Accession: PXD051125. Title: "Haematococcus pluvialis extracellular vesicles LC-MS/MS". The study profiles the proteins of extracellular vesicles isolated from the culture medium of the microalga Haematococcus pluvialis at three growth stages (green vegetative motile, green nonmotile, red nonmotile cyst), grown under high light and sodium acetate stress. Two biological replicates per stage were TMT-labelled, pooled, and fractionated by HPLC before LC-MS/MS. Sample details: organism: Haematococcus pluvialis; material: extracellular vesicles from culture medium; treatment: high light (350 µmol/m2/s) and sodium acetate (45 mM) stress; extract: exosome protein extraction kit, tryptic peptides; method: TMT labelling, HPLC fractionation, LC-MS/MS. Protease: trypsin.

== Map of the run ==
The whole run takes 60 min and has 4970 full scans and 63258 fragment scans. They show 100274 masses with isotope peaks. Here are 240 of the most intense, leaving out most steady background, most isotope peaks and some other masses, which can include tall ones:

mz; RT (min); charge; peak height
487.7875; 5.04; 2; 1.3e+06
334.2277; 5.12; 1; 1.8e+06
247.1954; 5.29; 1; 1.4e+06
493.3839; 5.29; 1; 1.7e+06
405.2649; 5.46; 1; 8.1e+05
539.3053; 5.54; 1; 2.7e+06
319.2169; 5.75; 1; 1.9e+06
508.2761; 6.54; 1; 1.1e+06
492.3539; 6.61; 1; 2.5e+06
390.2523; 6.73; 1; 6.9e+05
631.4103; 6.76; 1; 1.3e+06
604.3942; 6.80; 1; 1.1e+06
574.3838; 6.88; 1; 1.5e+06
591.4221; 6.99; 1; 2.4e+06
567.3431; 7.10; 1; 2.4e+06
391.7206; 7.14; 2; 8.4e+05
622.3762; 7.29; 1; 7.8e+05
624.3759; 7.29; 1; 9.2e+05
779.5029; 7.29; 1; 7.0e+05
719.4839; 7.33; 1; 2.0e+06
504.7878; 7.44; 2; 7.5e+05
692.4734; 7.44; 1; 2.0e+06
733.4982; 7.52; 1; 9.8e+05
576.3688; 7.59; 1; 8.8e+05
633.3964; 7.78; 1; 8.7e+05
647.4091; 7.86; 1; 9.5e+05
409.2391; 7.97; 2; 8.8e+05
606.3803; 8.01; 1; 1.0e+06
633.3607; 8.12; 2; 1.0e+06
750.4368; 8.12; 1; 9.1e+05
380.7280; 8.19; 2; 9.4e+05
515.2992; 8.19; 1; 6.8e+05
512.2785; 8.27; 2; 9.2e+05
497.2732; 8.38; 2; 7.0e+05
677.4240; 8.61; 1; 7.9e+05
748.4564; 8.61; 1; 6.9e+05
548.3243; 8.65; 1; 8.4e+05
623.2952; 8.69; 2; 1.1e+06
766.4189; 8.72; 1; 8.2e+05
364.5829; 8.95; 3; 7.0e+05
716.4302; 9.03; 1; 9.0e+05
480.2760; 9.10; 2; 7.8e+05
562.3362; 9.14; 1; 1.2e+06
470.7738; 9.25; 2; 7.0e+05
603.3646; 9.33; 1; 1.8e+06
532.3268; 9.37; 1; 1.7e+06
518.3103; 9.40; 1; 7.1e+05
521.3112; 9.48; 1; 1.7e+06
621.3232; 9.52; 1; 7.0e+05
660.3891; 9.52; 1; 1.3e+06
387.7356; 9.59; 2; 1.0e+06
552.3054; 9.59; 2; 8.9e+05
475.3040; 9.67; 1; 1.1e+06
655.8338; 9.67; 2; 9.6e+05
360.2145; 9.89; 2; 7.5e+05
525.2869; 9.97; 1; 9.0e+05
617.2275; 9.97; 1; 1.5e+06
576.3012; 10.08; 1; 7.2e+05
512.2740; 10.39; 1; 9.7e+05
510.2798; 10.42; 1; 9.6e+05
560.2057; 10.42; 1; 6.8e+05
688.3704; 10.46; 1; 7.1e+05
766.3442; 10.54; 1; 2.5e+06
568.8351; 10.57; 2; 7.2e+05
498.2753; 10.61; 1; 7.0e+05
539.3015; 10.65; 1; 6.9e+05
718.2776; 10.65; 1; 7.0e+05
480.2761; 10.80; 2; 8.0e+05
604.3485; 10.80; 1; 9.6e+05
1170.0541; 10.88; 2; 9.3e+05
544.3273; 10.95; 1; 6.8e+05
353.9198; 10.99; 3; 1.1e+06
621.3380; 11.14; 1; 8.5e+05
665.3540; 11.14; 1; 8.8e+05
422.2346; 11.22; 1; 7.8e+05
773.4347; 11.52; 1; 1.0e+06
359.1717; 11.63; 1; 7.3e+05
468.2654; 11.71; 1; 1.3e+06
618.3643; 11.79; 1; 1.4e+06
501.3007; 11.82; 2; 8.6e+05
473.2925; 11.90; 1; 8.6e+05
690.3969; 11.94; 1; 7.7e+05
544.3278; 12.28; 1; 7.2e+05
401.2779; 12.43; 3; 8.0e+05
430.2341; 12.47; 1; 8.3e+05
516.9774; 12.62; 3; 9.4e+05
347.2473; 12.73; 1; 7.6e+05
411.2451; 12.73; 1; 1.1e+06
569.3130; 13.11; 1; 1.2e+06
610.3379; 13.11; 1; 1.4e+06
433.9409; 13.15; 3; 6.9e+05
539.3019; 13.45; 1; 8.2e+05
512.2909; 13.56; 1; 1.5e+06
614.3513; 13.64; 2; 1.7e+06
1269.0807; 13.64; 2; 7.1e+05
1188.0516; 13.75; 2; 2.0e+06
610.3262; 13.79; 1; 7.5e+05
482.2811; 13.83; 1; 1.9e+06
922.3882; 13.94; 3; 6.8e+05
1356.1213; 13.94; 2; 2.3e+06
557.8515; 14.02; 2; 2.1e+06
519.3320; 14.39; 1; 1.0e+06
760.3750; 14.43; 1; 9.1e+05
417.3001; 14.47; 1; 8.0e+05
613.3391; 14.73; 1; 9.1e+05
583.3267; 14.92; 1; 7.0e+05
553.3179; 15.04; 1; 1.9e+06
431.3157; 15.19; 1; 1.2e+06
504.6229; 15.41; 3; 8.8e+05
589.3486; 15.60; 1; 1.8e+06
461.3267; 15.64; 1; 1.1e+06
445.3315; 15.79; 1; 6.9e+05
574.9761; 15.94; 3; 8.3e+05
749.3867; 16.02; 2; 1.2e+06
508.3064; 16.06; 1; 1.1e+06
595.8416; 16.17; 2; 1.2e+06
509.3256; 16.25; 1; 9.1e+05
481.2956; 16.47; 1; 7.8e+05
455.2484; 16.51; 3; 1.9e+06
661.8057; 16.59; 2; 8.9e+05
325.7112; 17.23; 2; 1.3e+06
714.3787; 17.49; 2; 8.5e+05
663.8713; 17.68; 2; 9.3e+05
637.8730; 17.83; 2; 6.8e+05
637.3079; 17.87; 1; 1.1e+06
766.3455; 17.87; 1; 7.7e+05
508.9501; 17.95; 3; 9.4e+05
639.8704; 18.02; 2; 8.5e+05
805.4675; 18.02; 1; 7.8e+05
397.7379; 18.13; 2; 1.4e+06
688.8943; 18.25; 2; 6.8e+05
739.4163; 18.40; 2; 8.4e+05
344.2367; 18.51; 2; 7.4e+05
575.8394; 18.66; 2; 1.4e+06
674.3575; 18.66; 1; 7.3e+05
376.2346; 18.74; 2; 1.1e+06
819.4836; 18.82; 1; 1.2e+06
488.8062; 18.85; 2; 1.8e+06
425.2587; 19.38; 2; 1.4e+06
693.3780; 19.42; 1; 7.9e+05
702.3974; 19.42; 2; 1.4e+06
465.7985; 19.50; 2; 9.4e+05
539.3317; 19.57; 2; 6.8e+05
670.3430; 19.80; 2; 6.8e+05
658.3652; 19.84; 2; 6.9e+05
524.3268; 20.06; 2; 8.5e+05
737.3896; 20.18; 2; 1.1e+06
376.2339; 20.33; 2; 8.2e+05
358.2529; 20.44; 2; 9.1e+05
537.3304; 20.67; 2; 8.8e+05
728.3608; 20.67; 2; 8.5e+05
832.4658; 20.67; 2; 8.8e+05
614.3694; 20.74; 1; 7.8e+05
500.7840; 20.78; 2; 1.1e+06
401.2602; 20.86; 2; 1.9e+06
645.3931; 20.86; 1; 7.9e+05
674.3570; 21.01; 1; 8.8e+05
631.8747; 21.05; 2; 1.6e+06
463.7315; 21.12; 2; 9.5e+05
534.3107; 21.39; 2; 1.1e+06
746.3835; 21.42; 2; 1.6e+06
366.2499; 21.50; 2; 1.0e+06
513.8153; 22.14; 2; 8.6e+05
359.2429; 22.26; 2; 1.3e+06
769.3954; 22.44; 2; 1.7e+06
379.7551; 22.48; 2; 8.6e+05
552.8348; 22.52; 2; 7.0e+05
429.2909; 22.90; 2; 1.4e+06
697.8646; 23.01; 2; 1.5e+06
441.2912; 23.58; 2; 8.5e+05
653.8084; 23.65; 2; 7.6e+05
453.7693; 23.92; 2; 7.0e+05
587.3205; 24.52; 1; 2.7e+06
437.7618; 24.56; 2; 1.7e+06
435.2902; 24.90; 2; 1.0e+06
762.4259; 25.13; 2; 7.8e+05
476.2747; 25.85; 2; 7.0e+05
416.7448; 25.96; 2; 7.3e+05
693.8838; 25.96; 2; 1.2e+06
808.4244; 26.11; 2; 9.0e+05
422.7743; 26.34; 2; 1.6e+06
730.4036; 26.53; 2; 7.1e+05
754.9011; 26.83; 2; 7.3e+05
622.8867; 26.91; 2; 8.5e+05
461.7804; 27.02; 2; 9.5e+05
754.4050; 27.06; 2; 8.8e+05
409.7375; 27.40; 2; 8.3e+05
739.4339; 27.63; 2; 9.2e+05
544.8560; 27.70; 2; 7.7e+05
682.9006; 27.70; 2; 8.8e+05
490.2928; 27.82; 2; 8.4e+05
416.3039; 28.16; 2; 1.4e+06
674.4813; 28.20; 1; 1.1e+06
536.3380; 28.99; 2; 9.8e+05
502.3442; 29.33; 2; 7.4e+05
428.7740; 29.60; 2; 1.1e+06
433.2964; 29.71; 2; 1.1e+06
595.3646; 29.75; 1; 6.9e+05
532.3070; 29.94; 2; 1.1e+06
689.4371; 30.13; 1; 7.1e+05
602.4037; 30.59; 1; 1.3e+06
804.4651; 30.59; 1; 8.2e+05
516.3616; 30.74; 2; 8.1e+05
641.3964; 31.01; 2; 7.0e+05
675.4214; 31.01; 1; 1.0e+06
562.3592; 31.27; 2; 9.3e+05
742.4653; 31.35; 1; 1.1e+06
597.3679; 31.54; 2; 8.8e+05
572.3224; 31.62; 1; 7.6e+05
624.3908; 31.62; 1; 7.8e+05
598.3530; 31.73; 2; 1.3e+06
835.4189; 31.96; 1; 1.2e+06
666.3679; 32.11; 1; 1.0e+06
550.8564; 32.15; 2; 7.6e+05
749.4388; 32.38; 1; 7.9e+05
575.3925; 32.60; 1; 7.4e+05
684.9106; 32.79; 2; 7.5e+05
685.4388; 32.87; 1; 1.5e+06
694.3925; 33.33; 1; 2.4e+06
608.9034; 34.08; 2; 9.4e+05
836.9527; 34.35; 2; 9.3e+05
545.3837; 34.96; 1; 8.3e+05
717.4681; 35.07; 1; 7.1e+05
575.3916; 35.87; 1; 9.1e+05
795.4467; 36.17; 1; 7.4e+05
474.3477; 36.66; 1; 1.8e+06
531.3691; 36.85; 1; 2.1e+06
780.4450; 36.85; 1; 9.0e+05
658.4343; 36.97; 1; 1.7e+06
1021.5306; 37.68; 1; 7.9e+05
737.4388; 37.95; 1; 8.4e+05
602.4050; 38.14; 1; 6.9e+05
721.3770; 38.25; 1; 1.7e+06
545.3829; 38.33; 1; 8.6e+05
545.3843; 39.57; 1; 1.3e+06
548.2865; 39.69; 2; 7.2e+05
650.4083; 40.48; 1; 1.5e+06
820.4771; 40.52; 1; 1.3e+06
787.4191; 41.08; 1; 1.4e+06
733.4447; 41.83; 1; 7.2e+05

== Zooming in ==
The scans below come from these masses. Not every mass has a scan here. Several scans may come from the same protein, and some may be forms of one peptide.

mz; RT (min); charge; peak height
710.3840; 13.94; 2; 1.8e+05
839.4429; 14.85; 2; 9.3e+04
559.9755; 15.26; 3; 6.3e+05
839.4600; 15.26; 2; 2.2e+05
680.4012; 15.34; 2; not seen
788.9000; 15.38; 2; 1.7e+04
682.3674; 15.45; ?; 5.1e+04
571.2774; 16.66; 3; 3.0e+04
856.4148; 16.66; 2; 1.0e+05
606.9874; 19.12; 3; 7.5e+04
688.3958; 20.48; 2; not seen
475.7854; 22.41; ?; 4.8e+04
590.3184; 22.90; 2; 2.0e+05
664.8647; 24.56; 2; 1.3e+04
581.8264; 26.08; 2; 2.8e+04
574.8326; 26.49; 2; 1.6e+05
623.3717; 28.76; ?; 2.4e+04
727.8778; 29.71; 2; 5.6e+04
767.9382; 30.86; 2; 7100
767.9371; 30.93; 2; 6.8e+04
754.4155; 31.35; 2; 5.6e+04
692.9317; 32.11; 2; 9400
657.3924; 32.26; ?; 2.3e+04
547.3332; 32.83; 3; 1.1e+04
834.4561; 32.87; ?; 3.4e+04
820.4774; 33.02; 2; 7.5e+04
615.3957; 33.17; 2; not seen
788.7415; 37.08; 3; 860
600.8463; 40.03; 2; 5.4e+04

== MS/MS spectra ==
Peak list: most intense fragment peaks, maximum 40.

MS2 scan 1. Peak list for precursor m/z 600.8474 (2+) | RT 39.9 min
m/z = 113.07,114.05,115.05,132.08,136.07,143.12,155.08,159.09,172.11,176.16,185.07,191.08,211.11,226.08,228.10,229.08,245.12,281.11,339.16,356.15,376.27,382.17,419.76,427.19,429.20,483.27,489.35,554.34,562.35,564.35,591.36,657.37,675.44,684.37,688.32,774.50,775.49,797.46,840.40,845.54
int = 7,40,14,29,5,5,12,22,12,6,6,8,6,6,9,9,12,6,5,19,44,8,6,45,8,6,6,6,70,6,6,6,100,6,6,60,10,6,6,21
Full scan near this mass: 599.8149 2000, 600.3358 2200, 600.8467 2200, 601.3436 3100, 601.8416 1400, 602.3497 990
Sequence: [Acetyl]-ANQAVIWK[TMT6plex]
Confidence: 99%
Source protein: NADPH dependent alkenal/alkenone reductase (HaLaN_08392, A0A699YTU6, Haematococcus lacustris)
Labelled peaks: [(114.05, "b1"), (159.09, "imm. W"), (228.10, "b2"), (356.15, "b3"), (376.27, "y1"), (427.19, "b4"), (562.35, "y2"), (675.44, "y3"), (774.50, "y4"), (845.54, "y5")]

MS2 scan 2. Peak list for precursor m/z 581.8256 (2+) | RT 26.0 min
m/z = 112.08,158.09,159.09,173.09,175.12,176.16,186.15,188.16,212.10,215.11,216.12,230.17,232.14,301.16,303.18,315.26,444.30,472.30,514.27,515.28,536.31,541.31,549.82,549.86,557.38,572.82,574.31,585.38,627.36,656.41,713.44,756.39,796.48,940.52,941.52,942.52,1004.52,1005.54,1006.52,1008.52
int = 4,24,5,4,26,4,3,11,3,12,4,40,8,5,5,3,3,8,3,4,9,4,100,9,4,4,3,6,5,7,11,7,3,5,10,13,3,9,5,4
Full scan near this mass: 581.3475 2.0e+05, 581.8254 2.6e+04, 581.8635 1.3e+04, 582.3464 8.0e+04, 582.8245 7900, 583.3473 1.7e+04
Sequence: [TMT6plex]-LELAGM[Oxidation]AGR
Confidence: 99%
Source protein: Aspartate aminotransferase (HaLaN_01641, A0A699YC21, Haematococcus lacustris)
Labelled peaks: [(112.08, "imm. R-NH3"), (158.09, "y1-NH3"), (175.12, "y1"), (215.11, "y2-NH3"), (230.17, "intact tag"), (232.14, "y2"), (303.18, "y3"), (315.26, "a1"), (444.30, "a2"), (472.30, "b2"), (514.27, "y6-CH4SO"), (549.82, "parent-CH4SO++"), (557.38, "a3"), (572.82, "parent-H2O++"), (585.38, "b3"), (627.36, "y7-CH4SO"), (656.41, "b4"), (713.44, "b5"), (756.39, "y8-CH4SO")]

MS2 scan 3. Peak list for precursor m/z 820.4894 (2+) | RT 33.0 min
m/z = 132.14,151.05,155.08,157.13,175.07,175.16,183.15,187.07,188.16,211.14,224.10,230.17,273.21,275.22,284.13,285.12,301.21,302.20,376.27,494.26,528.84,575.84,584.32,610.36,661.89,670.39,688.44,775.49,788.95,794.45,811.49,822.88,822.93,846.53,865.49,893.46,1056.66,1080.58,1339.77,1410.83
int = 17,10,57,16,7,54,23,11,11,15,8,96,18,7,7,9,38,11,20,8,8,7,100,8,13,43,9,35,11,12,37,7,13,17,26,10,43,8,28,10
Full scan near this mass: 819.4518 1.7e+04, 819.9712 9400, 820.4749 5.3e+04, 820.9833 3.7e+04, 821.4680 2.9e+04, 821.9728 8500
Sequence: [TMT6plex]-APGEPLASGALAK[TMT6plex]
Confidence: 99%
Source protein: NADPH dependent alkenal/alkenone reductase (HaLaN_08392, A0A699YTU6, Haematococcus lacustris)
Labelled peaks: [(155.08, "int PG"), (183.15, "int PL-CO"), (187.07, "int GE"), (211.14, "int PL"), (230.17, "intact tag"), (273.21, "a1"), (301.21, "b1"), (376.27, "y1"), (494.26, "int PGEPL"), (528.84, "y9++"), (584.32, "b4"), (661.89, "y12-NH3++"), (670.39, "y12++"), (688.44, "y5"), (775.49, "y6"), (794.45, "b6"), (811.49, "parent-H2O++"), (846.53, "y7"), (865.49, "b7"), (1056.66, "y9"), (1080.58, "b10"), (1339.77, "y12")]

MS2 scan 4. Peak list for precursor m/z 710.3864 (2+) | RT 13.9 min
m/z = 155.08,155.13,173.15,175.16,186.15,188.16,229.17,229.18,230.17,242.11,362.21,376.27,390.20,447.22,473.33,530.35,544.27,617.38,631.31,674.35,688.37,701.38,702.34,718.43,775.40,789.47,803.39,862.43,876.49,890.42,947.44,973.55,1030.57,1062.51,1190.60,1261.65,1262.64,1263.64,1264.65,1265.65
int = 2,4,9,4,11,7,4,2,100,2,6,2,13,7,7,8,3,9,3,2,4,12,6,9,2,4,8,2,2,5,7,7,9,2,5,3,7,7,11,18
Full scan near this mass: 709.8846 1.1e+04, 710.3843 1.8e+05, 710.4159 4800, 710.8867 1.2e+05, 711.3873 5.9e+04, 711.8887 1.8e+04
Sequence: [TMT6plex]-C[Carbamidomethyl]GPSATSGPK[TMT6plex]
Confidence: 99%
Source protein: Uncharacterized protein (HaLaN_27246, A0A6A0A845, Haematococcus lacustris)
Labelled peaks: [(230.17, "intact tag"), (242.11, "int GPS"), (362.21, "a1"), (376.27, "y1"), (390.20, "b1"), (447.22, "b2"), (473.33, "y2"), (530.35, "y3"), (544.27, "b3"), (617.38, "y4"), (631.31, "b4"), (674.35, "a5"), (701.38, "parent-H2O++"), (702.34, "b5"), (718.43, "y5"), (775.40, "a6"), (789.47, "y6"), (803.39, "b6"), (862.43, "a7"), (876.49, "y7"), (890.42, "b7"), (947.44, "b8"), (973.55, "y8"), (1030.57, "y9")]

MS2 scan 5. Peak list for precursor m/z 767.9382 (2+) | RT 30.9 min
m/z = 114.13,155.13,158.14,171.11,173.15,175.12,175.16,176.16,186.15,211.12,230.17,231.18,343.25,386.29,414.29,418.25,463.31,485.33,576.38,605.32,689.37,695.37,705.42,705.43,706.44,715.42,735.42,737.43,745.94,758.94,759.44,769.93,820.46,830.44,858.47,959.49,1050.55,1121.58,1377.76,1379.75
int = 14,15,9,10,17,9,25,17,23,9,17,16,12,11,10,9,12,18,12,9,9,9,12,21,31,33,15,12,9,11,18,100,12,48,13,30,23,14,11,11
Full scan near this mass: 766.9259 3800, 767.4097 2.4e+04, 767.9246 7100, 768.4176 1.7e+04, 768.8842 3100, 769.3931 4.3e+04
Sequence: [TMT6plex]-LAATEDELSK[TMT6plex]
Confidence: 99%
Source protein: Malate dehydrogenase (HaLaN_03274, A0A699YDV3, Haematococcus lacustris)
Labelled peaks: [(230.17, "intact tag"), (343.25, "b1"), (386.29, "a2"), (414.29, "b2"), (463.31, "y2"), (485.33, "b3"), (576.38, "y3"), (705.43, "y4"), (715.42, "b5"), (758.94, "parent-H2O++"), (759.44, "parent-H2O++ M+1"), (820.46, "y5"), (830.44, "b6"), (959.49, "b7"), (1050.55, "y7"), (1121.58, "y8")]

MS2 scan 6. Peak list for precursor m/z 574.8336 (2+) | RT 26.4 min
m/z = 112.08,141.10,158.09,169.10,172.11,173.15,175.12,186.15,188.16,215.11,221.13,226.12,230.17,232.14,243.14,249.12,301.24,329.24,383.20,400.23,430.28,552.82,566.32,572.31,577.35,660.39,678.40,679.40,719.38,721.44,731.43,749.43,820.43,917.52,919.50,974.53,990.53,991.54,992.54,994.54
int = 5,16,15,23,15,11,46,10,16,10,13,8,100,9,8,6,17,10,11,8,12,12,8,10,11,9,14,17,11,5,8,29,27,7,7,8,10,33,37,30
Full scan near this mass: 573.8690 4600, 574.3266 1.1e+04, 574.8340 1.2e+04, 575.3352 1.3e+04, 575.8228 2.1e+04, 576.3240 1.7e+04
Sequence: [TMT6plex]-VTFTAPAGR
Confidence: 99%
Source protein: Uncharacterized protein (HaLaN_25535, A0A699ZX31, Haematococcus lacustris)
Labelled peaks: [(141.10, "int AP-CO"), (158.09, "y1-NH3"), (169.10, "int AP"), (175.12, "y1"), (215.11, "y2-NH3"), (221.13, "int TF-CO"), (226.12, "int PAG"), (230.17, "intact tag"), (232.14, "y2"), (249.12, "int TF"), (301.24, "a1"), (329.24, "b1"), (383.20, "y4-NH3"), (400.23, "y4"), (430.28, "b2"), (566.32, "parent-NH3++"), (572.31, "y6"), (577.35, "b3"), (660.39, "b4-H2O"), (678.40, "b4"), (719.38, "y7"), (721.44, "a5"), (731.43, "b5-H2O"), (749.43, "b5"), (820.43, "y8"), (917.52, "b7")]

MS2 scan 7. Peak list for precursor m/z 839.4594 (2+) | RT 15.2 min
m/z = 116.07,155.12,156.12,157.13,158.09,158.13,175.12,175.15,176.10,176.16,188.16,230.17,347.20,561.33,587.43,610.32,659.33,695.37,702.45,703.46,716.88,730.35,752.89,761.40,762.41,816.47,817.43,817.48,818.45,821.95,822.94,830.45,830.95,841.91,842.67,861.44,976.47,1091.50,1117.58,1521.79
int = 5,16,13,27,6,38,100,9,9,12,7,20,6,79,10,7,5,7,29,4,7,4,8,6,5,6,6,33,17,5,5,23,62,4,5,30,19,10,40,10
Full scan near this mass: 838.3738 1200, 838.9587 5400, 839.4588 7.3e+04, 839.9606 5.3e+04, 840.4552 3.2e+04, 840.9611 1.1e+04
Sequence: [TMT6plex]-K[TMT6plex]DDNADTLTAR
Confidence: 99%
Source protein: adenylate kinase (HaLaN_00965, A0A699YK45, Haematococcus lacustris)
Labelled peaks: [(158.09, "y1-NH3"), (175.12, "y1"), (230.17, "intact tag"), (347.20, "y3"), (561.33, "y5"), (587.43, "b1"), (659.33, "y6-NH3"), (702.45, "b2"), (716.88, "b9++"), (817.48, "b3"), (830.45, "parent-H2O++"), (830.95, "parent-NH3++"), (861.44, "y8"), (976.47, "y9"), (1091.50, "y10"), (1117.58, "b6")]

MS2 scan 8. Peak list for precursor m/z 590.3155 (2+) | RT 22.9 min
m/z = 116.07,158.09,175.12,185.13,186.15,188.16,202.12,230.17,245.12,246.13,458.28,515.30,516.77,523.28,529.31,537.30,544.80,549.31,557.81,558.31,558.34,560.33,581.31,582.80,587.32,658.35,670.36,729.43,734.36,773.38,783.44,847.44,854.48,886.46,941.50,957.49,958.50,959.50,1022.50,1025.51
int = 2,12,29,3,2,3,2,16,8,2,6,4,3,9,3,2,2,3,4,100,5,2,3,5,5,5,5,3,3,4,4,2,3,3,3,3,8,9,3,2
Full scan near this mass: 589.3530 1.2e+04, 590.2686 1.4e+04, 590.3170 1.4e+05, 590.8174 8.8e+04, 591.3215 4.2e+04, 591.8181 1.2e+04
Sequence: [TMT6plex]-LDEM[Oxidation]LASR
Confidence: 99%
Source protein: adenylate kinase (HaLaN_00965, A0A699YK45, Haematococcus lacustris)
Labelled peaks: [(158.09, "y1-NH3"), (175.12, "y1"), (230.17, "intact tag"), (245.12, "y2-NH3"), (246.13, "y2-NH3 M+1"), (458.28, "b2"), (529.31, "y5-CH4SO"), (558.31, "parent-CH4SO++"), (581.31, "parent-H2O++"), (587.32, "b3"), (658.35, "y6-CH4SO"), (670.36, "b4-CH4SO"), (734.36, "b4"), (773.38, "y7-CH4SO"), (783.44, "b5-CH4SO"), (847.44, "b5"), (854.48, "b6-CH4SO")]

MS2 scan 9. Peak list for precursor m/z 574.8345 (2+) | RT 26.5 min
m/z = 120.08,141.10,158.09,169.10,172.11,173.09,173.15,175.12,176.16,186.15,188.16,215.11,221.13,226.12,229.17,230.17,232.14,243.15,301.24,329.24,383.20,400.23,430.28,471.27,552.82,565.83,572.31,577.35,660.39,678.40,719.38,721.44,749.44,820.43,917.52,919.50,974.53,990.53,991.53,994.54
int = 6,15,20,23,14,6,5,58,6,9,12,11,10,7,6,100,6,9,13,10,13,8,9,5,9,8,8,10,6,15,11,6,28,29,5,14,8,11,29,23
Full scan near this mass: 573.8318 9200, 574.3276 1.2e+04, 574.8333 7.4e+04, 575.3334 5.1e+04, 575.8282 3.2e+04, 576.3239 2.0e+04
Same precursor as scan 6 and at about the same time. The peaks in common include that scan's b5, b7, y1, y2, y4, y6, y7 and y8.
Sequence: [TMT6plex]-VTFTAPAGR
Confidence: 99%
Source protein: Uncharacterized protein (HaLaN_25535, A0A699ZX31, Haematococcus lacustris)
Labelled peaks: [(120.08, "imm. F"), (141.10, "int AP-CO"), (158.09, "y1-NH3"), (169.10, "int AP"), (173.09, "int TA"), (175.12, "y1"), (215.11, "y2-NH3"), (226.12, "int PAG"), (230.17, "intact tag"), (232.14, "y2"), (301.24, "a1"), (329.24, "b1"), (383.20, "y4-NH3"), (400.23, "y4"), (430.28, "b2"), (471.27, "y5"), (565.83, "parent-H2O++"), (572.31, "y6"), (577.35, "b3"), (660.39, "b4-H2O"), (678.40, "b4"), (719.38, "y7"), (721.44, "a5"), (749.44, "b5"), (820.43, "y8"), (917.52, "b7")]

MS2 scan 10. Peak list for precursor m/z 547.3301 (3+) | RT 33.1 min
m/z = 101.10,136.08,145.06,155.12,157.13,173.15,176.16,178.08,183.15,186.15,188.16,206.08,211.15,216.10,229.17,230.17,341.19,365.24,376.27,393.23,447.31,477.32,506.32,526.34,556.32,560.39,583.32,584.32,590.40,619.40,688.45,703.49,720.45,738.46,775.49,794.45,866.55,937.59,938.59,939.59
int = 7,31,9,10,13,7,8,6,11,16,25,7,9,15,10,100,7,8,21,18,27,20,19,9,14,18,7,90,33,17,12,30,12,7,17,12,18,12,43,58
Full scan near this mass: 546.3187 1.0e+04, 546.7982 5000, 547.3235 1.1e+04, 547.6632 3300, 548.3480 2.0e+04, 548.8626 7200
The same neutral mass as scan 3, at another charge and at about the same time. Recurring here: scan 3's b4, b6, y1, y5 and y6.
Sequence: [TMT6plex]-APGEPLASGALAK[TMT6plex]
Confidence: 99%
Source protein: NADPH dependent alkenal/alkenone reductase (HaLaN_08392, A0A699YTU6, Haematococcus lacustris)
Labelled peaks: [(216.10, "int ASG"), (230.17, "intact tag"), (376.27, "y1"), (447.31, "y2"), (556.32, "a4"), (560.39, "y3"), (584.32, "b4"), (688.45, "y5"), (775.49, "y6"), (794.45, "b6")]

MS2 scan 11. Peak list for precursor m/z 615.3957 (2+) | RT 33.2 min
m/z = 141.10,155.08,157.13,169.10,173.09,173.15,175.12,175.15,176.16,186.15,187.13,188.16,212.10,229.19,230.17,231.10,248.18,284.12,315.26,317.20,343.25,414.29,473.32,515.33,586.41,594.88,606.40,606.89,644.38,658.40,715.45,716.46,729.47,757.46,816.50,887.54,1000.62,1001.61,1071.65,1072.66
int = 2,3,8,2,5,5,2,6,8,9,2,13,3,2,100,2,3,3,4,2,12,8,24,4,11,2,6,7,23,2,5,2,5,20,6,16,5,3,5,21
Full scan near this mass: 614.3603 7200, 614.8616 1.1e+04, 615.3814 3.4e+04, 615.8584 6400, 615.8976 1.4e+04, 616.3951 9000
Sequence: [TMT6plex]-LATELPK[TMT6plex]
Confidence: 95%
Source protein: BTB domain-containing protein (HaLaN_02954, A0A699YMI9, Haematococcus lacustris)
Labelled peaks: [(230.17, "intact tag"), (315.26, "a1"), (343.25, "b1"), (414.29, "b2"), (473.32, "y2"), (515.33, "b3"), (586.41, "y3"), (644.38, "b4"), (715.45, "y4"), (729.47, "a5"), (757.46, "b5"), (816.50, "y5"), (887.54, "y6")]

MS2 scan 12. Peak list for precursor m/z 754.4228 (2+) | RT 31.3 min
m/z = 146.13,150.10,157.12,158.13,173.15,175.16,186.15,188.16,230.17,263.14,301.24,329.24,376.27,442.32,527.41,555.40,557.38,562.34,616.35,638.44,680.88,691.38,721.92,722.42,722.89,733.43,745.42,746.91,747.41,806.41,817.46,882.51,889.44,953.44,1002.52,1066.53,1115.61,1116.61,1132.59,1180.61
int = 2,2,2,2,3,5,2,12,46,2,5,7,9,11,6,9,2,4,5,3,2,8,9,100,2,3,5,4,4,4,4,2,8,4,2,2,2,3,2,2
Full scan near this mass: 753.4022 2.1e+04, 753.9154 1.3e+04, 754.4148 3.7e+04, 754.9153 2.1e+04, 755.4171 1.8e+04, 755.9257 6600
Sequence: [TMT6plex]-VLIM[Oxidation]DEADK[TMT6plex]
Confidence: 99%
Source protein: RNA helicase (HaLaN_23664, A0A699ZUP4, Haematococcus lacustris)
Labelled peaks: [(230.17, "intact tag"), (301.24, "a1"), (329.24, "b1"), (376.27, "y1"), (442.32, "b2"), (527.41, "a3"), (555.40, "b3"), (562.34, "y3"), (638.44, "b4-CH4SO"), (691.38, "y4"), (722.42, "parent-CH4SO++"), (745.42, "parent-H2O++"), (806.41, "y5"), (817.46, "b5"), (882.51, "b6-CH4SO"), (889.44, "y6-CH4SO"), (953.44, "y6"), (1002.52, "y7-CH4SO"), (1066.53, "y7"), (1115.61, "y8-CH4SO"), (1116.61, "y8-CH4SO M+1")]

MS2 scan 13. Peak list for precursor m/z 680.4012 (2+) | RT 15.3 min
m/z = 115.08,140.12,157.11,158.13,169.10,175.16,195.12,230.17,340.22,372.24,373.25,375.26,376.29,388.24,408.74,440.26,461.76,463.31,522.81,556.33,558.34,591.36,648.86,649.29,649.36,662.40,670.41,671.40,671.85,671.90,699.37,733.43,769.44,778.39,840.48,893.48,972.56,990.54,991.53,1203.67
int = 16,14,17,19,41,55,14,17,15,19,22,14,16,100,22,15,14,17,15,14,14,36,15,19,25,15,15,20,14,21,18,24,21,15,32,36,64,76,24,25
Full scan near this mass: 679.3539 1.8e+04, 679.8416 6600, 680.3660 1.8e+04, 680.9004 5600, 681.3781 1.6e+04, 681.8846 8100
Sequence: [TMT6plex]-SAPAAAAAGSK[TMT6plex]
Confidence: 99%
Source protein: Uncharacterized protein (HaLaN_19743, A0A699ZUB3, Haematococcus lacustris)
Labelled peaks: [(230.17, "intact tag"), (388.24, "b2"), (463.31, "y2"), (556.33, "b4"), (591.36, "y4"), (662.40, "y5"), (671.40, "parent-H2O++"), (671.90, "parent-NH3++"), (733.43, "y6"), (769.44, "b7"), (840.48, "b8"), (972.56, "y9")]

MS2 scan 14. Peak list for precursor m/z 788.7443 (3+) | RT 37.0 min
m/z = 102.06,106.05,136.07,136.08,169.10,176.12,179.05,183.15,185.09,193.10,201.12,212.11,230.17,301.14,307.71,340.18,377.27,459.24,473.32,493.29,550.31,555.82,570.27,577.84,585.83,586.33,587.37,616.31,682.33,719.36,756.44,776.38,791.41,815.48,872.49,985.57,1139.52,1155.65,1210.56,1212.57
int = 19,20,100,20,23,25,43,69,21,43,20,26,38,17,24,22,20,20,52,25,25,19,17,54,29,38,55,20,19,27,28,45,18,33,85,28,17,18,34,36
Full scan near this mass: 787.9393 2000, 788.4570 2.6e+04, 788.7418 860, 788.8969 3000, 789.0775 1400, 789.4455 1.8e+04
Sequence: [TMT6plex]-C[Carbamidomethyl]TVEGYEAAPLEEVNPK[TMT6plex]
Confidence: 90%
Source protein: tRNA-binding domain-containing protein (HaLaN_15932, A0A699ZBG3, Haematococcus lacustris)
Labelled peaks: [(136.07, "imm. Y"), (230.17, "intact tag"), (340.18, "int PLE"), (473.32, "y2"), (577.84, "y8++"), (587.37, "y3"), (719.36, "b4"), (776.38, "b5"), (815.48, "y5"), (1139.52, "b8"), (1210.56, "b9")]

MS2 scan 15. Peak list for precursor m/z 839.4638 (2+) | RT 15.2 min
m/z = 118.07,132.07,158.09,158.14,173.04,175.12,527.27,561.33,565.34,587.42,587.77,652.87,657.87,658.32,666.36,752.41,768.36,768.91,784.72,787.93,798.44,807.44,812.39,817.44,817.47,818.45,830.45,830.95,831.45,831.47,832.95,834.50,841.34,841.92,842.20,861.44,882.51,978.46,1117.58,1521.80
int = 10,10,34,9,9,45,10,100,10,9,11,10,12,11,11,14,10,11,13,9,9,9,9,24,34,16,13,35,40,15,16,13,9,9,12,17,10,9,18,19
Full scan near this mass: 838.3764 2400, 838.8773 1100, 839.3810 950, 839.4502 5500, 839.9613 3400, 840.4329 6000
Same precursor as scan 7 and at about the same time. Recurring here: that scan's b1, b3, b6, y1, y5 and y8.
Sequence: [TMT6plex]-K[TMT6plex]DDNADTLTAR
Confidence: 98%
Source protein: adenylate kinase (HaLaN_00965, A0A699YK45, Haematococcus lacustris)
Labelled peaks: [(158.09, "y1-NH3"), (175.12, "y1"), (561.33, "y5"), (587.42, "b1"), (666.36, "b8++"), (752.41, "b10++"), (817.47, "b3"), (830.45, "parent-H2O++"), (830.95, "parent-NH3++"), (831.45, "parent-NH3++ M+1"), (861.44, "y8"), (1117.58, "b6")]

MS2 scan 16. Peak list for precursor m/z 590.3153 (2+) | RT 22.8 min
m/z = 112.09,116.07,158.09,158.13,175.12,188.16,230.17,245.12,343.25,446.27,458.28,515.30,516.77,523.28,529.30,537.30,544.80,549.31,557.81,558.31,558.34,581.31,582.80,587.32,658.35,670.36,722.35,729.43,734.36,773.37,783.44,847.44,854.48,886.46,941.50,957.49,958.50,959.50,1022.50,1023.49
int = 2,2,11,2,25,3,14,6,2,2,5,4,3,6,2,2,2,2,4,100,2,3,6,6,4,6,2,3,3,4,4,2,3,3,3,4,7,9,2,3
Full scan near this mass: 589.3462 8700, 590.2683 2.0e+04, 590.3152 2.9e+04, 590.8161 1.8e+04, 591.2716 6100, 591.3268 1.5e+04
Same precursor as scan 8 and at about the same time. Recurring here: scan 8's b2, b3, b4, b5 and y1.
Sequence: [TMT6plex]-LDEM[Oxidation]LASR
Confidence: 99%
Source protein: adenylate kinase (HaLaN_00965, A0A699YK45, Haematococcus lacustris)
Labelled peaks: [(112.09, "imm. R-NH3"), (158.09, "y1-NH3"), (175.12, "y1"), (230.17, "intact tag"), (245.12, "y2-NH3"), (343.25, "b1"), (446.27, "y4"), (458.28, "b2"), (529.30, "y5-CH4SO"), (558.31, "parent-CH4SO++"), (581.31, "parent-H2O++"), (587.32, "b3"), (658.35, "y6-CH4SO"), (670.36, "b4-CH4SO"), (722.35, "y6"), (734.36, "b4"), (773.37, "y7-CH4SO"), (783.44, "b5-CH4SO"), (847.44, "b5"), (854.48, "b6-CH4SO")]

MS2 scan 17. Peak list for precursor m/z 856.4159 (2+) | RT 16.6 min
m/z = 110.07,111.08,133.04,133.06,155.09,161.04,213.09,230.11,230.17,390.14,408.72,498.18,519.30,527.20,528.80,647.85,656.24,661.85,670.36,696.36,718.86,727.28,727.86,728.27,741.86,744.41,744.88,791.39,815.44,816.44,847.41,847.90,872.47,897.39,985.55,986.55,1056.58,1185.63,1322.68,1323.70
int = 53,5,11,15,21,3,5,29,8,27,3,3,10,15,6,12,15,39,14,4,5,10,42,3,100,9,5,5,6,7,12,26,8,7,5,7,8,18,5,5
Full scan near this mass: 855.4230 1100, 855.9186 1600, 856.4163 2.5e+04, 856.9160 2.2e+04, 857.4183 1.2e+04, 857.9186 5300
Sequence: [TMT6plex]-TTSPQAGLAEHC[Carbamidomethyl]PN
Confidence: 99%
Source protein: NADPH dependent alkenal/alkenone reductase (HaLaN_08392, A0A699YTU6, Haematococcus lacustris)
Labelled peaks: [(110.07, "imm. H"), (133.04, "imm. C(cam)"), (133.06, "y1"), (213.09, "y2-NH3"), (230.11, "y2"), (230.17, "intact tag"), (390.14, "y3"), (498.18, "int AEHC[Carbamidomethyl]"), (519.30, "b3"), (527.20, "y4"), (656.24, "y5"), (661.85, "b11++"), (727.28, "y6"), (741.86, "b12++"), (744.41, "b5"), (815.44, "b6"), (847.41, "parent-H2O++"), (847.90, "parent-NH3++"), (872.47, "b7"), (897.39, "y8"), (985.55, "b8"), (986.55, "b8 M+1"), (1056.58, "b9"), (1185.63, "b10"), (1322.68, "b11")]

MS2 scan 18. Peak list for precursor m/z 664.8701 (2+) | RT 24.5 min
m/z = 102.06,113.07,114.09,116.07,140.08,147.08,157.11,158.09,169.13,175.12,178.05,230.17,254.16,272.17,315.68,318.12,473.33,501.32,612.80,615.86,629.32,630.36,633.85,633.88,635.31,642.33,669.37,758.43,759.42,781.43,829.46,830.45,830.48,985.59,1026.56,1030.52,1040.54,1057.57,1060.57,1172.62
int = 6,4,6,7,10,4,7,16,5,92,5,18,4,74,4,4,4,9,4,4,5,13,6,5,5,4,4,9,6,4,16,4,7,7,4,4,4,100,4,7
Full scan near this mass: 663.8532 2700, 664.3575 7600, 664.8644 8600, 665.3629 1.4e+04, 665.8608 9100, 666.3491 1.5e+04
Sequence: [TMT6plex]-ATVEQAIDPR
Confidence: 98%
Source protein: Serine/threonine-protein kinase RIO1 (HaLaN_14373, A0A699ZEC1, Haematococcus lacustris)
Labelled peaks: [(102.06, "imm. E"), (157.11, "y1-H2O"), (158.09, "y1-NH3"), (175.12, "y1"), (230.17, "intact tag"), (254.16, "y2-H2O"), (272.17, "y2"), (473.33, "a3"), (501.32, "b3"), (630.36, "b4"), (758.43, "b5"), (829.46, "b6"), (1040.54, "b8-NH3"), (1057.57, "b8")]

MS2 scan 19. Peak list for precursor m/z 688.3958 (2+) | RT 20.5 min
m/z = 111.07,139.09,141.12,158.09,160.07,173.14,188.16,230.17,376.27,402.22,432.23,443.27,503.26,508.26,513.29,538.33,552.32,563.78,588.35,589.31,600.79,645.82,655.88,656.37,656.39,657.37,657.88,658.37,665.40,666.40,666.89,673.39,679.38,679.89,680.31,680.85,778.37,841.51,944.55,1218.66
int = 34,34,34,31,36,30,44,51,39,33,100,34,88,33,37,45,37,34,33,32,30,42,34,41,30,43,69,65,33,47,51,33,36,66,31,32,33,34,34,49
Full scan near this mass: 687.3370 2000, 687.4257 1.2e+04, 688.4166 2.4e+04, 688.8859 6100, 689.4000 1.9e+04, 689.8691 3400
Sequence: no reliable match

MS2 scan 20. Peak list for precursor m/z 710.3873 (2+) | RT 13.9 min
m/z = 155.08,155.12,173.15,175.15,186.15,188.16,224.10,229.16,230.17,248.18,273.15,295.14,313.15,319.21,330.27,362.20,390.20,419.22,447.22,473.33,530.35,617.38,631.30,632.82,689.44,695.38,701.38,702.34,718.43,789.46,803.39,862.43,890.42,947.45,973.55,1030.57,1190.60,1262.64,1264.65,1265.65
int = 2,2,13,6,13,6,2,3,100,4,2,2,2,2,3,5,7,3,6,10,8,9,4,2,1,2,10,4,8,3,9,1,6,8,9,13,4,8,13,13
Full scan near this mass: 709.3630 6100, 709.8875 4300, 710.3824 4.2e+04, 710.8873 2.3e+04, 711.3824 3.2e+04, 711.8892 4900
Same precursor as scan 4 and at about the same time. Recurring here: scan 4's b8, y2, y3, y4, y5, y6, y8 and y9.
Sequence: [TMT6plex]-C[Carbamidomethyl]GPSATSGPK[TMT6plex]
Confidence: 99%
Source protein: Uncharacterized protein (HaLaN_27246, A0A6A0A845, Haematococcus lacustris)
Labelled peaks: [(230.17, "intact tag"), (313.15, "int GPSA"), (362.20, "a1"), (390.20, "b1"), (419.22, "a2"), (447.22, "b2"), (473.33, "y2"), (530.35, "y3"), (617.38, "y4"), (631.30, "b4"), (701.38, "parent-H2O++"), (702.34, "b5"), (718.43, "y5"), (789.46, "y6"), (803.39, "b6"), (862.43, "a7"), (890.42, "b7"), (947.45, "b8"), (973.55, "y8"), (1030.57, "y9")]

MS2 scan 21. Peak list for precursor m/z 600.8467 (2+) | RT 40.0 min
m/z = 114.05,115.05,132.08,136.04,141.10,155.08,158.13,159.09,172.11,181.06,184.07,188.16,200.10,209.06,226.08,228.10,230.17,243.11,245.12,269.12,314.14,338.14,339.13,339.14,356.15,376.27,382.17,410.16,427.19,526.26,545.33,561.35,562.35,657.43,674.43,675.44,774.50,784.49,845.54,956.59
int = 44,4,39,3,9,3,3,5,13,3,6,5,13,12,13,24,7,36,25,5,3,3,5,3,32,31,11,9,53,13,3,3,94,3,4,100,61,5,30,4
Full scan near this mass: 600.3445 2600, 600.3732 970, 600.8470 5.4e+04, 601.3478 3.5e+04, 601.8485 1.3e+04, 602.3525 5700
Same precursor as scan 1 and at about the same time. The peaks in common include scan 1's b2, b3, b4, y1, y2, y3, y4 and y5.
Sequence: [Acetyl]-ANQAVIWK[TMT6plex]
Confidence: 99%
Source protein: NADPH dependent alkenal/alkenone reductase (HaLaN_08392, A0A699YTU6, Haematococcus lacustris)
Labelled peaks: [(114.05, "b1"), (159.09, "imm. W"), (200.10, "a2"), (228.10, "b2"), (230.17, "intact tag"), (243.11, "int NQ"), (314.14, "int NQA"), (338.14, "b3-H2O"), (339.13, "b3-NH3"), (356.15, "b3"), (376.27, "y1"), (410.16, "b4-NH3"), (427.19, "b4"), (526.26, "b5"), (545.33, "y2-NH3"), (562.35, "y2"), (657.43, "y3-H2O"), (675.44, "y3"), (774.50, "y4"), (845.54, "y5")]

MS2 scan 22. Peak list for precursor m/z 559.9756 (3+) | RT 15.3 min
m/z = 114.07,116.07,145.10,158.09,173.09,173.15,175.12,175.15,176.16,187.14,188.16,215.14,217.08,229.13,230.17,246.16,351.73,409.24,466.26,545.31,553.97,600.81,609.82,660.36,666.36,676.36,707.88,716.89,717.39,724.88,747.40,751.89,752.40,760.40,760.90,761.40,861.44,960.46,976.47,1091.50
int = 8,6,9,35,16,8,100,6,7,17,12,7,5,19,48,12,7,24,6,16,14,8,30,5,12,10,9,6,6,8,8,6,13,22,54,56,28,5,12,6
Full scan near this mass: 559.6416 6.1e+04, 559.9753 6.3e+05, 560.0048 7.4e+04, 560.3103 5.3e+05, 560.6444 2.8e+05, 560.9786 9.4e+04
Same neutral mass as scan 7, at another charge and at about the same time. The peaks in common include that scan's b9++, y1, y8, y9 and y10.
Sequence: [TMT6plex]-K[TMT6plex]DDNADTLTAR
Confidence: 99%
Source protein: adenylate kinase (HaLaN_00965, A0A699YK45, Haematococcus lacustris)
Labelled peaks: [(145.10, "int TA-CO"), (158.09, "y1-NH3"), (173.09, "int TA"), (175.12, "y1"), (187.14, "int TL-CO"), (215.14, "int TL"), (217.08, "int DT"), (229.13, "y2-NH3"), (230.17, "intact tag"), (246.16, "y2"), (351.73, "b2++"), (409.24, "b3++"), (466.26, "b4++"), (553.97, "parent-H2O+++"), (600.81, "b7-H2O++"), (609.82, "b7++"), (666.36, "b8++"), (676.36, "y6"), (707.88, "b9-H2O++"), (716.89, "b9++"), (717.39, "b9++ M+1"), (747.40, "y7"), (752.40, "b10++"), (861.44, "y8"), (976.47, "y9"), (1091.50, "y10")]

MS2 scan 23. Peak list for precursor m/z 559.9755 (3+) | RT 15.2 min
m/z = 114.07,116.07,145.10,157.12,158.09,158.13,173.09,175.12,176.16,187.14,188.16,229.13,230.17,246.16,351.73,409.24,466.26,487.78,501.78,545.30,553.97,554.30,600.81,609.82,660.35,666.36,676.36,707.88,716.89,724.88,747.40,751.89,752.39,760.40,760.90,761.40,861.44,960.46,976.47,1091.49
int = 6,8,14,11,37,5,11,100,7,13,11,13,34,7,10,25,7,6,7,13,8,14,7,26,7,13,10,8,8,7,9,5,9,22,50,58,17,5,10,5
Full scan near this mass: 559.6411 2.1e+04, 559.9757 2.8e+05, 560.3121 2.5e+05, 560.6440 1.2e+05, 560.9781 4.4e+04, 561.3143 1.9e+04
Same precursor as scan 22 and at about the same time. The peaks in common include that scan's b9++, y1, y2, y6, y7, y8, y9 and y10.
Sequence: [TMT6plex]-K[TMT6plex]DDNADTLTAR
Confidence: 99%
Source protein: adenylate kinase (HaLaN_00965, A0A699YK45, Haematococcus lacustris)
Labelled peaks: [(145.10, "int TA-CO"), (158.09, "y1-NH3"), (173.09, "int TA"), (175.12, "y1"), (229.13, "y2-NH3"), (230.17, "intact tag"), (246.16, "y2"), (351.73, "b2++"), (409.24, "b3++"), (466.26, "b4++"), (501.78, "b5++"), (553.97, "parent-H2O+++"), (554.30, "parent-NH3+++"), (600.81, "b7-H2O++"), (609.82, "b7++"), (666.36, "b8++"), (676.36, "y6"), (707.88, "b9-H2O++"), (716.89, "b9++"), (747.40, "y7"), (861.44, "y8"), (976.47, "y9"), (1091.49, "y10")]

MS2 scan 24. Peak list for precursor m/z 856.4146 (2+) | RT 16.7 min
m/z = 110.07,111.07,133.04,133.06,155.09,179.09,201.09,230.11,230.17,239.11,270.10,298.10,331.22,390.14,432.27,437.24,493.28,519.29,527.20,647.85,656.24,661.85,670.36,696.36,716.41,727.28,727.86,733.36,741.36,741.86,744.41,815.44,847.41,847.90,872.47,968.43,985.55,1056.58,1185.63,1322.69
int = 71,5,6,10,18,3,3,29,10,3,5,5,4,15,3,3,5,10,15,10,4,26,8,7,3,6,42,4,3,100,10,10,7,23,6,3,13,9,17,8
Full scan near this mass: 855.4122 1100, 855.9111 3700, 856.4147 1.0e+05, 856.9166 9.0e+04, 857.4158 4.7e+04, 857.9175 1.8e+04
The same precursor as scan 17 and at about the same time. Shared peaks include scan 17's b11++, b12++, y1, y2, y3, y4, y5 and y6.
Sequence: [TMT6plex]-TTSPQAGLAEHC[Carbamidomethyl]PN
Confidence: 99%
Source protein: NADPH dependent alkenal/alkenone reductase (HaLaN_08392, A0A699YTU6, Haematococcus lacustris)
Labelled peaks: [(110.07, "imm. H"), (133.04, "imm. C(cam)"), (133.06, "y1"), (201.09, "int AE"), (230.11, "y2"), (230.17, "intact tag"), (270.10, "int HC[Carbamidomethyl]-CO"), (298.10, "int HC[Carbamidomethyl]"), (331.22, "b1"), (390.14, "y3"), (432.27, "b2"), (519.29, "b3"), (527.20, "y4"), (656.24, "y5"), (661.85, "b11++"), (716.41, "a5"), (727.28, "y6"), (741.86, "b12++"), (744.41, "b5"), (815.44, "b6"), (847.41, "parent-H2O++"), (847.90, "parent-NH3++"), (872.47, "b7"), (968.43, "y9"), (985.55, "b8"), (1056.58, "b9"), (1185.63, "b10"), (1322.69, "b11")]

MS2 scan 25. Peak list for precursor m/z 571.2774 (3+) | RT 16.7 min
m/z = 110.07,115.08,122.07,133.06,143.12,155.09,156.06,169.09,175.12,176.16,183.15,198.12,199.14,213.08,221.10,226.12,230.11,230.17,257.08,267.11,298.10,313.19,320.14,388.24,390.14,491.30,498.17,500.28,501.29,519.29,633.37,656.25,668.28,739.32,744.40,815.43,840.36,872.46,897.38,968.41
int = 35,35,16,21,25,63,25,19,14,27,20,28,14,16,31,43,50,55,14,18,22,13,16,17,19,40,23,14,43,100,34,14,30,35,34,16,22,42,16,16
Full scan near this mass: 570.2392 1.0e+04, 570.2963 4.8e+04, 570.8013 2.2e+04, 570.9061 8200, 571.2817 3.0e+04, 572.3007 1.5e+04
The same neutral mass as scan 24, in a different charge state and at about the same time. The peaks in common include scan 24's b5, b6, b7, y1, y2, y3, y5 and y9.
Sequence: [TMT6plex]-TTSPQAGLAEHC[Carbamidomethyl]PN
Confidence: 99%
Source protein: NADPH dependent alkenal/alkenone reductase (HaLaN_08392, A0A699YTU6, Haematococcus lacustris)
Labelled peaks: [(110.07, "imm. H"), (133.06, "y1"), (198.12, "int PQ-CO"), (213.08, "y2-NH3"), (226.12, "int PQ"), (230.11, "y2"), (230.17, "intact tag"), (267.11, "int EH"), (298.10, "int HC[Carbamidomethyl]"), (313.19, "int AGLA"), (390.14, "y3"), (491.30, "a3"), (498.17, "int AEHC[Carbamidomethyl]"), (501.29, "b3-H2O"), (519.29, "b3"), (656.25, "y5"), (744.40, "b5"), (815.43, "b6"), (840.36, "y7"), (872.46, "b7"), (897.38, "y8"), (968.41, "y9")]

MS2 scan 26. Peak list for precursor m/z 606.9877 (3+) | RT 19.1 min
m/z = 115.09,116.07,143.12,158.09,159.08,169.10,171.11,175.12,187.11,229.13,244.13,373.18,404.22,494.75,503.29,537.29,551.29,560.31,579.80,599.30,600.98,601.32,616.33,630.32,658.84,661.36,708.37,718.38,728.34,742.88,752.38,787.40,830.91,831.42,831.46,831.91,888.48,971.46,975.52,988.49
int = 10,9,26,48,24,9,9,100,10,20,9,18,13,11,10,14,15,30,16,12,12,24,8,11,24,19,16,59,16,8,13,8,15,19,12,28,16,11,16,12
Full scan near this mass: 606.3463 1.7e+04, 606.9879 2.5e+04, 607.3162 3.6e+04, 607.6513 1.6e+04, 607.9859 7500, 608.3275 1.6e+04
Sequence: [TMT6plex]-DRDEVSGLGTGVSAAR
Confidence: 99%
Source protein: Vacuolar transporter chaperone 4 (HaLaN_02507, A0A699YLE1, Haematococcus lacustris)
Labelled peaks: [(143.12, "int GL-CO"), (158.09, "y1-NH3"), (159.08, "int GT"), (169.10, "int VS-H2O"), (171.11, "int GL"), (175.12, "y1"), (187.11, "int VS"), (229.13, "y2-NH3"), (244.13, "int VSG"), (373.18, "b4++"), (404.22, "y4"), (494.75, "b7++"), (503.29, "y5"), (551.29, "b8++"), (560.31, "y6"), (579.80, "b9++"), (599.30, "b3-NH3"), (600.98, "parent-H2O+++"), (601.32, "parent-NH3+++"), (616.33, "b3"), (630.32, "b10++"), (658.84, "b11++"), (661.36, "y7"), (708.37, "b12++"), (718.38, "y8"), (728.34, "b4-NH3"), (742.88, "b13-H2O++"), (787.40, "b14++"), (831.46, "y9"), (888.48, "y10"), (971.46, "b7-NH3"), (975.52, "y11"), (988.49, "b7")]

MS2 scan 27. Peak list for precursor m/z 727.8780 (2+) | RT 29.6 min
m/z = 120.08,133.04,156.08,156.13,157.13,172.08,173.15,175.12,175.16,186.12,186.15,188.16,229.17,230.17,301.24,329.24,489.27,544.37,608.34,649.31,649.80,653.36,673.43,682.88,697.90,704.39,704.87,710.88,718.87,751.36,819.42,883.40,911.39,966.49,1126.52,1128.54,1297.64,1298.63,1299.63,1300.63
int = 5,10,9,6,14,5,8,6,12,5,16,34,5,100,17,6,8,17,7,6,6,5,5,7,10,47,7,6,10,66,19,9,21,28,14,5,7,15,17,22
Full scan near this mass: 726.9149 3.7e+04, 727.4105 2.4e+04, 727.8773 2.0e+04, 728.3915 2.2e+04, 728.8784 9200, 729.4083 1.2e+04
Sequence: [TMT6plex]-VC[Carbamidomethyl]FDC[Carbamidomethyl]PAK[TMT6plex]
Confidence: 99%
Source protein: Arf-GAP domain-containing protein (HaLaN_15774, A0A699Z9Q6, Haematococcus lacustris)
Labelled peaks: [(120.08, "imm. F"), (133.04, "imm. C(cam)"), (230.17, "intact tag"), (301.24, "a1"), (329.24, "b1"), (489.27, "b2"), (544.37, "y3"), (608.34, "a3"), (704.39, "y4"), (718.87, "parent-H2O++"), (751.36, "b4"), (819.42, "y5"), (883.40, "a5"), (911.39, "b5"), (966.49, "y6"), (1126.52, "y7")]

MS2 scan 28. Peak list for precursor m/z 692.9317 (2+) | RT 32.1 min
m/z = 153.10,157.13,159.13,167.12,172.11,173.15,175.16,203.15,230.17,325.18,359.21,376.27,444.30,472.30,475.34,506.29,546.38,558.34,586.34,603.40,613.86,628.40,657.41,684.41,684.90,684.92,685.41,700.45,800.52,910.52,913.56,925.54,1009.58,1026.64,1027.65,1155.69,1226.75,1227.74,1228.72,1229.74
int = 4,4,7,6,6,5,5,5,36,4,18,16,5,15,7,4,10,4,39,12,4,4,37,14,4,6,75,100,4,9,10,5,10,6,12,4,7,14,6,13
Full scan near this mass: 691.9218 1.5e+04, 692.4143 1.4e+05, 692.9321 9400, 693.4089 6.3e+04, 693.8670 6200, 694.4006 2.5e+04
Sequence: [TMT6plex]-EINVPGAVK[TMT6plex]
Confidence: 99%
Source protein: DNA-directed RNA polymerase (HaLaN_04943, A0A699YKE4, Haematococcus lacustris)
Labelled peaks: [(230.17, "intact tag"), (359.21, "b1"), (376.27, "y1"), (444.30, "a2"), (472.30, "b2"), (475.34, "y2"), (546.38, "y3"), (558.34, "a3"), (586.34, "b3"), (603.40, "y4"), (657.41, "a4"), (684.41, "parent-NH3++"), (685.41, "b4"), (700.45, "y5"), (910.52, "b7"), (913.56, "y7"), (1009.58, "b8"), (1026.64, "y8")]

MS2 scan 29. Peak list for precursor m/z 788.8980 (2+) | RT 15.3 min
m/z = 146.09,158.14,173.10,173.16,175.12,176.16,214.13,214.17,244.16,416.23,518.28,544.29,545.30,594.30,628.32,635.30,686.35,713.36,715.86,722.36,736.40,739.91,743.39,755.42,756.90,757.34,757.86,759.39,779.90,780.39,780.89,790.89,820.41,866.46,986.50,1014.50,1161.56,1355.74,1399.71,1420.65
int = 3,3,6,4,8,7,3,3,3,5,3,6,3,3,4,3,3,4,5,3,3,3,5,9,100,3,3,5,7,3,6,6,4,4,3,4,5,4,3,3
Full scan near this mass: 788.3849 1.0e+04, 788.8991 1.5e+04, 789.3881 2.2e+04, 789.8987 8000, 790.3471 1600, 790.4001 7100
Sequence: [TMT6plex]-ADQVDQQQLM[Oxidation]R
Confidence: 90%
Source protein: Uncharacterized protein (HaLaN_11525, A0A699Z006, Haematococcus lacustris)
Labelled peaks: [(175.12, "y1"), (416.23, "b2"), (544.29, "b3"), (756.90, "parent-CH4SO++"), (779.90, "parent-H2O++"), (780.39, "parent-NH3++"), (780.89, "parent-NH3++ M+1"), (986.50, "a7"), (1014.50, "b7"), (1161.56, "y9")]

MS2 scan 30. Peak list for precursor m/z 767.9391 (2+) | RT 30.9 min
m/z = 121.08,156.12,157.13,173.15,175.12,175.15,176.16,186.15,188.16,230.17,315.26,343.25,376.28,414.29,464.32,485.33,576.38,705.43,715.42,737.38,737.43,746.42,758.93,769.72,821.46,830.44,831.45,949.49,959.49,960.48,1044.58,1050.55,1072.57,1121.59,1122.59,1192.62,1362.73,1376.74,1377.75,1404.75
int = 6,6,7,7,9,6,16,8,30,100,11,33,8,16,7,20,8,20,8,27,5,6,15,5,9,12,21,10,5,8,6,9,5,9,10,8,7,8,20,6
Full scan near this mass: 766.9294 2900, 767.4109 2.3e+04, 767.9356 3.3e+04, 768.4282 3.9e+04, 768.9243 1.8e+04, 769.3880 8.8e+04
The same precursor as scan 5 and at about the same time. The peaks in common include that scan's b3, b5, b6, b7, y3, y4, y7 and y8.
Sequence: [TMT6plex]-LAATEDELSK[TMT6plex]
Confidence: 99%
Source protein: Malate dehydrogenase (HaLaN_03274, A0A699YDV3, Haematococcus lacustris)
Labelled peaks: [(230.17, "intact tag"), (315.26, "a1"), (343.25, "b1"), (376.28, "y1"), (414.29, "b2"), (485.33, "b3"), (576.38, "y3"), (705.43, "y4"), (715.42, "b5"), (758.93, "parent-H2O++"), (830.44, "b6"), (949.49, "y6"), (959.49, "b7"), (1044.58, "a8"), (1050.55, "y7"), (1072.57, "b8"), (1121.59, "y8"), (1122.59, "y8 M+1"), (1192.62, "y9")]

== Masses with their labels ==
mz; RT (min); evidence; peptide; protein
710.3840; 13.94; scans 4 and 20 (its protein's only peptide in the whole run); [TMT6plex]-C[Carbamidomethyl]GPSATSGPK[TMT6plex]; Uncharacterized protein (A0A6A0A845) (rests on one peptide)
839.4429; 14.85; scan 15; [TMT6plex]-K[TMT6plex]DDNADTLTAR; adenylate kinase (A0A699YK45)
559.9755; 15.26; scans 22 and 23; [TMT6plex]-K[TMT6plex]DDNADTLTAR; adenylate kinase (A0A699YK45)
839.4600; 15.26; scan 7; [TMT6plex]-K[TMT6plex]DDNADTLTAR; adenylate kinase (A0A699YK45)
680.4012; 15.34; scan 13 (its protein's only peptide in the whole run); [TMT6plex]-SAPAAAAAGSK[TMT6plex]; Uncharacterized protein (A0A699ZUB3) (rests on one peptide)
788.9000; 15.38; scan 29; [TMT6plex]-ADQVDQQQLM[Oxidation]R; Uncharacterized protein (A0A699Z006)
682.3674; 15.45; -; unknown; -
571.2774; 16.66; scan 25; [TMT6plex]-TTSPQAGLAEHC[Carbamidomethyl]PN; NADPH dependent alkenal/alkenone reductase (A0A699YTU6)
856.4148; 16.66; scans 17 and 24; [TMT6plex]-TTSPQAGLAEHC[Carbamidomethyl]PN; NADPH dependent alkenal/alkenone reductase (A0A699YTU6)
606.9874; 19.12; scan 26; [TMT6plex]-DRDEVSGLGTGVSAAR; Vacuolar transporter chaperone 4 (A0A699YLE1)
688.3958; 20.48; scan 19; unknown; -
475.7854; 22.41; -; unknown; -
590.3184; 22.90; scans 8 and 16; [TMT6plex]-LDEM[Oxidation]LASR; adenylate kinase (A0A699YK45)
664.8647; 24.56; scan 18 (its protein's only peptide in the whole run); [TMT6plex]-ATVEQAIDPR; Serine/threonine-protein kinase RIO1 (A0A699ZEC1) (rests on one peptide)
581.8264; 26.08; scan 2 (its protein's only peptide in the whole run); [TMT6plex]-LELAGM[Oxidation]AGR; Aspartate aminotransferase (A0A699YC21) (rests on one peptide)
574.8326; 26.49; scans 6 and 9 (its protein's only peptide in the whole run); [TMT6plex]-VTFTAPAGR; Uncharacterized protein (A0A699ZX31) (rests on one peptide)
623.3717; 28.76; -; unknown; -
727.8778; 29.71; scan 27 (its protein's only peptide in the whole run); [TMT6plex]-VC[Carbamidomethyl]FDC[Carbamidomethyl]PAK[TMT6plex]; Arf-GAP domain-containing protein (A0A699Z9Q6) (rests on one peptide)
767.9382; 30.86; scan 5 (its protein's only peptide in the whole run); [TMT6plex]-LAATEDELSK[TMT6plex]; Malate dehydrogenase (A0A699YDV3) (rests on one peptide)
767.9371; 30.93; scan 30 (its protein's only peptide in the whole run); [TMT6plex]-LAATEDELSK[TMT6plex]; Malate dehydrogenase (A0A699YDV3) (rests on one peptide)
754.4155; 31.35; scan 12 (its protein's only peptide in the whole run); [TMT6plex]-VLIM[Oxidation]DEADK[TMT6plex]; RNA helicase (A0A699ZUP4) (rests on one peptide)
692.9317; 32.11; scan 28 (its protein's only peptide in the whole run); [TMT6plex]-EINVPGAVK[TMT6plex]; DNA-directed RNA polymerase (A0A699YKE4) (rests on one peptide)
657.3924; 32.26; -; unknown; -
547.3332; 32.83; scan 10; [TMT6plex]-APGEPLASGALAK[TMT6plex]; NADPH dependent alkenal/alkenone reductase (A0A699YTU6)
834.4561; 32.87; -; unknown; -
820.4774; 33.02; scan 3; [TMT6plex]-APGEPLASGALAK[TMT6plex]; NADPH dependent alkenal/alkenone reductase (A0A699YTU6)
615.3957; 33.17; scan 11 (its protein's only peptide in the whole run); [TMT6plex]-LATELPK[TMT6plex]; BTB domain-containing protein (A0A699YMI9) (rests on one peptide)
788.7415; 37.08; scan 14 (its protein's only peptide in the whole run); [TMT6plex]-C[Carbamidomethyl]TVEGYEAAPLEEVNPK[TMT6plex]; tRNA-binding domain-containing protein (A0A699ZBG3) (rests on one peptide)
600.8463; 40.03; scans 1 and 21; [Acetyl]-ANQAVIWK[TMT6plex]; NADPH dependent alkenal/alkenone reductase (A0A699YTU6)

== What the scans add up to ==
- Scans 1, 3, 10, 17, 21, 24 and 25: 3 peptides of NADPH dependent alkenal/alkenone reductase (HaLaN_08392, A0A699YTU6, Haematococcus lacustris). These scans cover residues 2-9, 66-78 and 210-223 of its 343 residues.
- Scans 7, 8, 15, 16, 22 and 23: 2 peptides of adenylate kinase (HaLaN_00965, A0A699YK45, Haematococcus lacustris). These scans cover residues 54-61 and 94-104 of its 144 residues.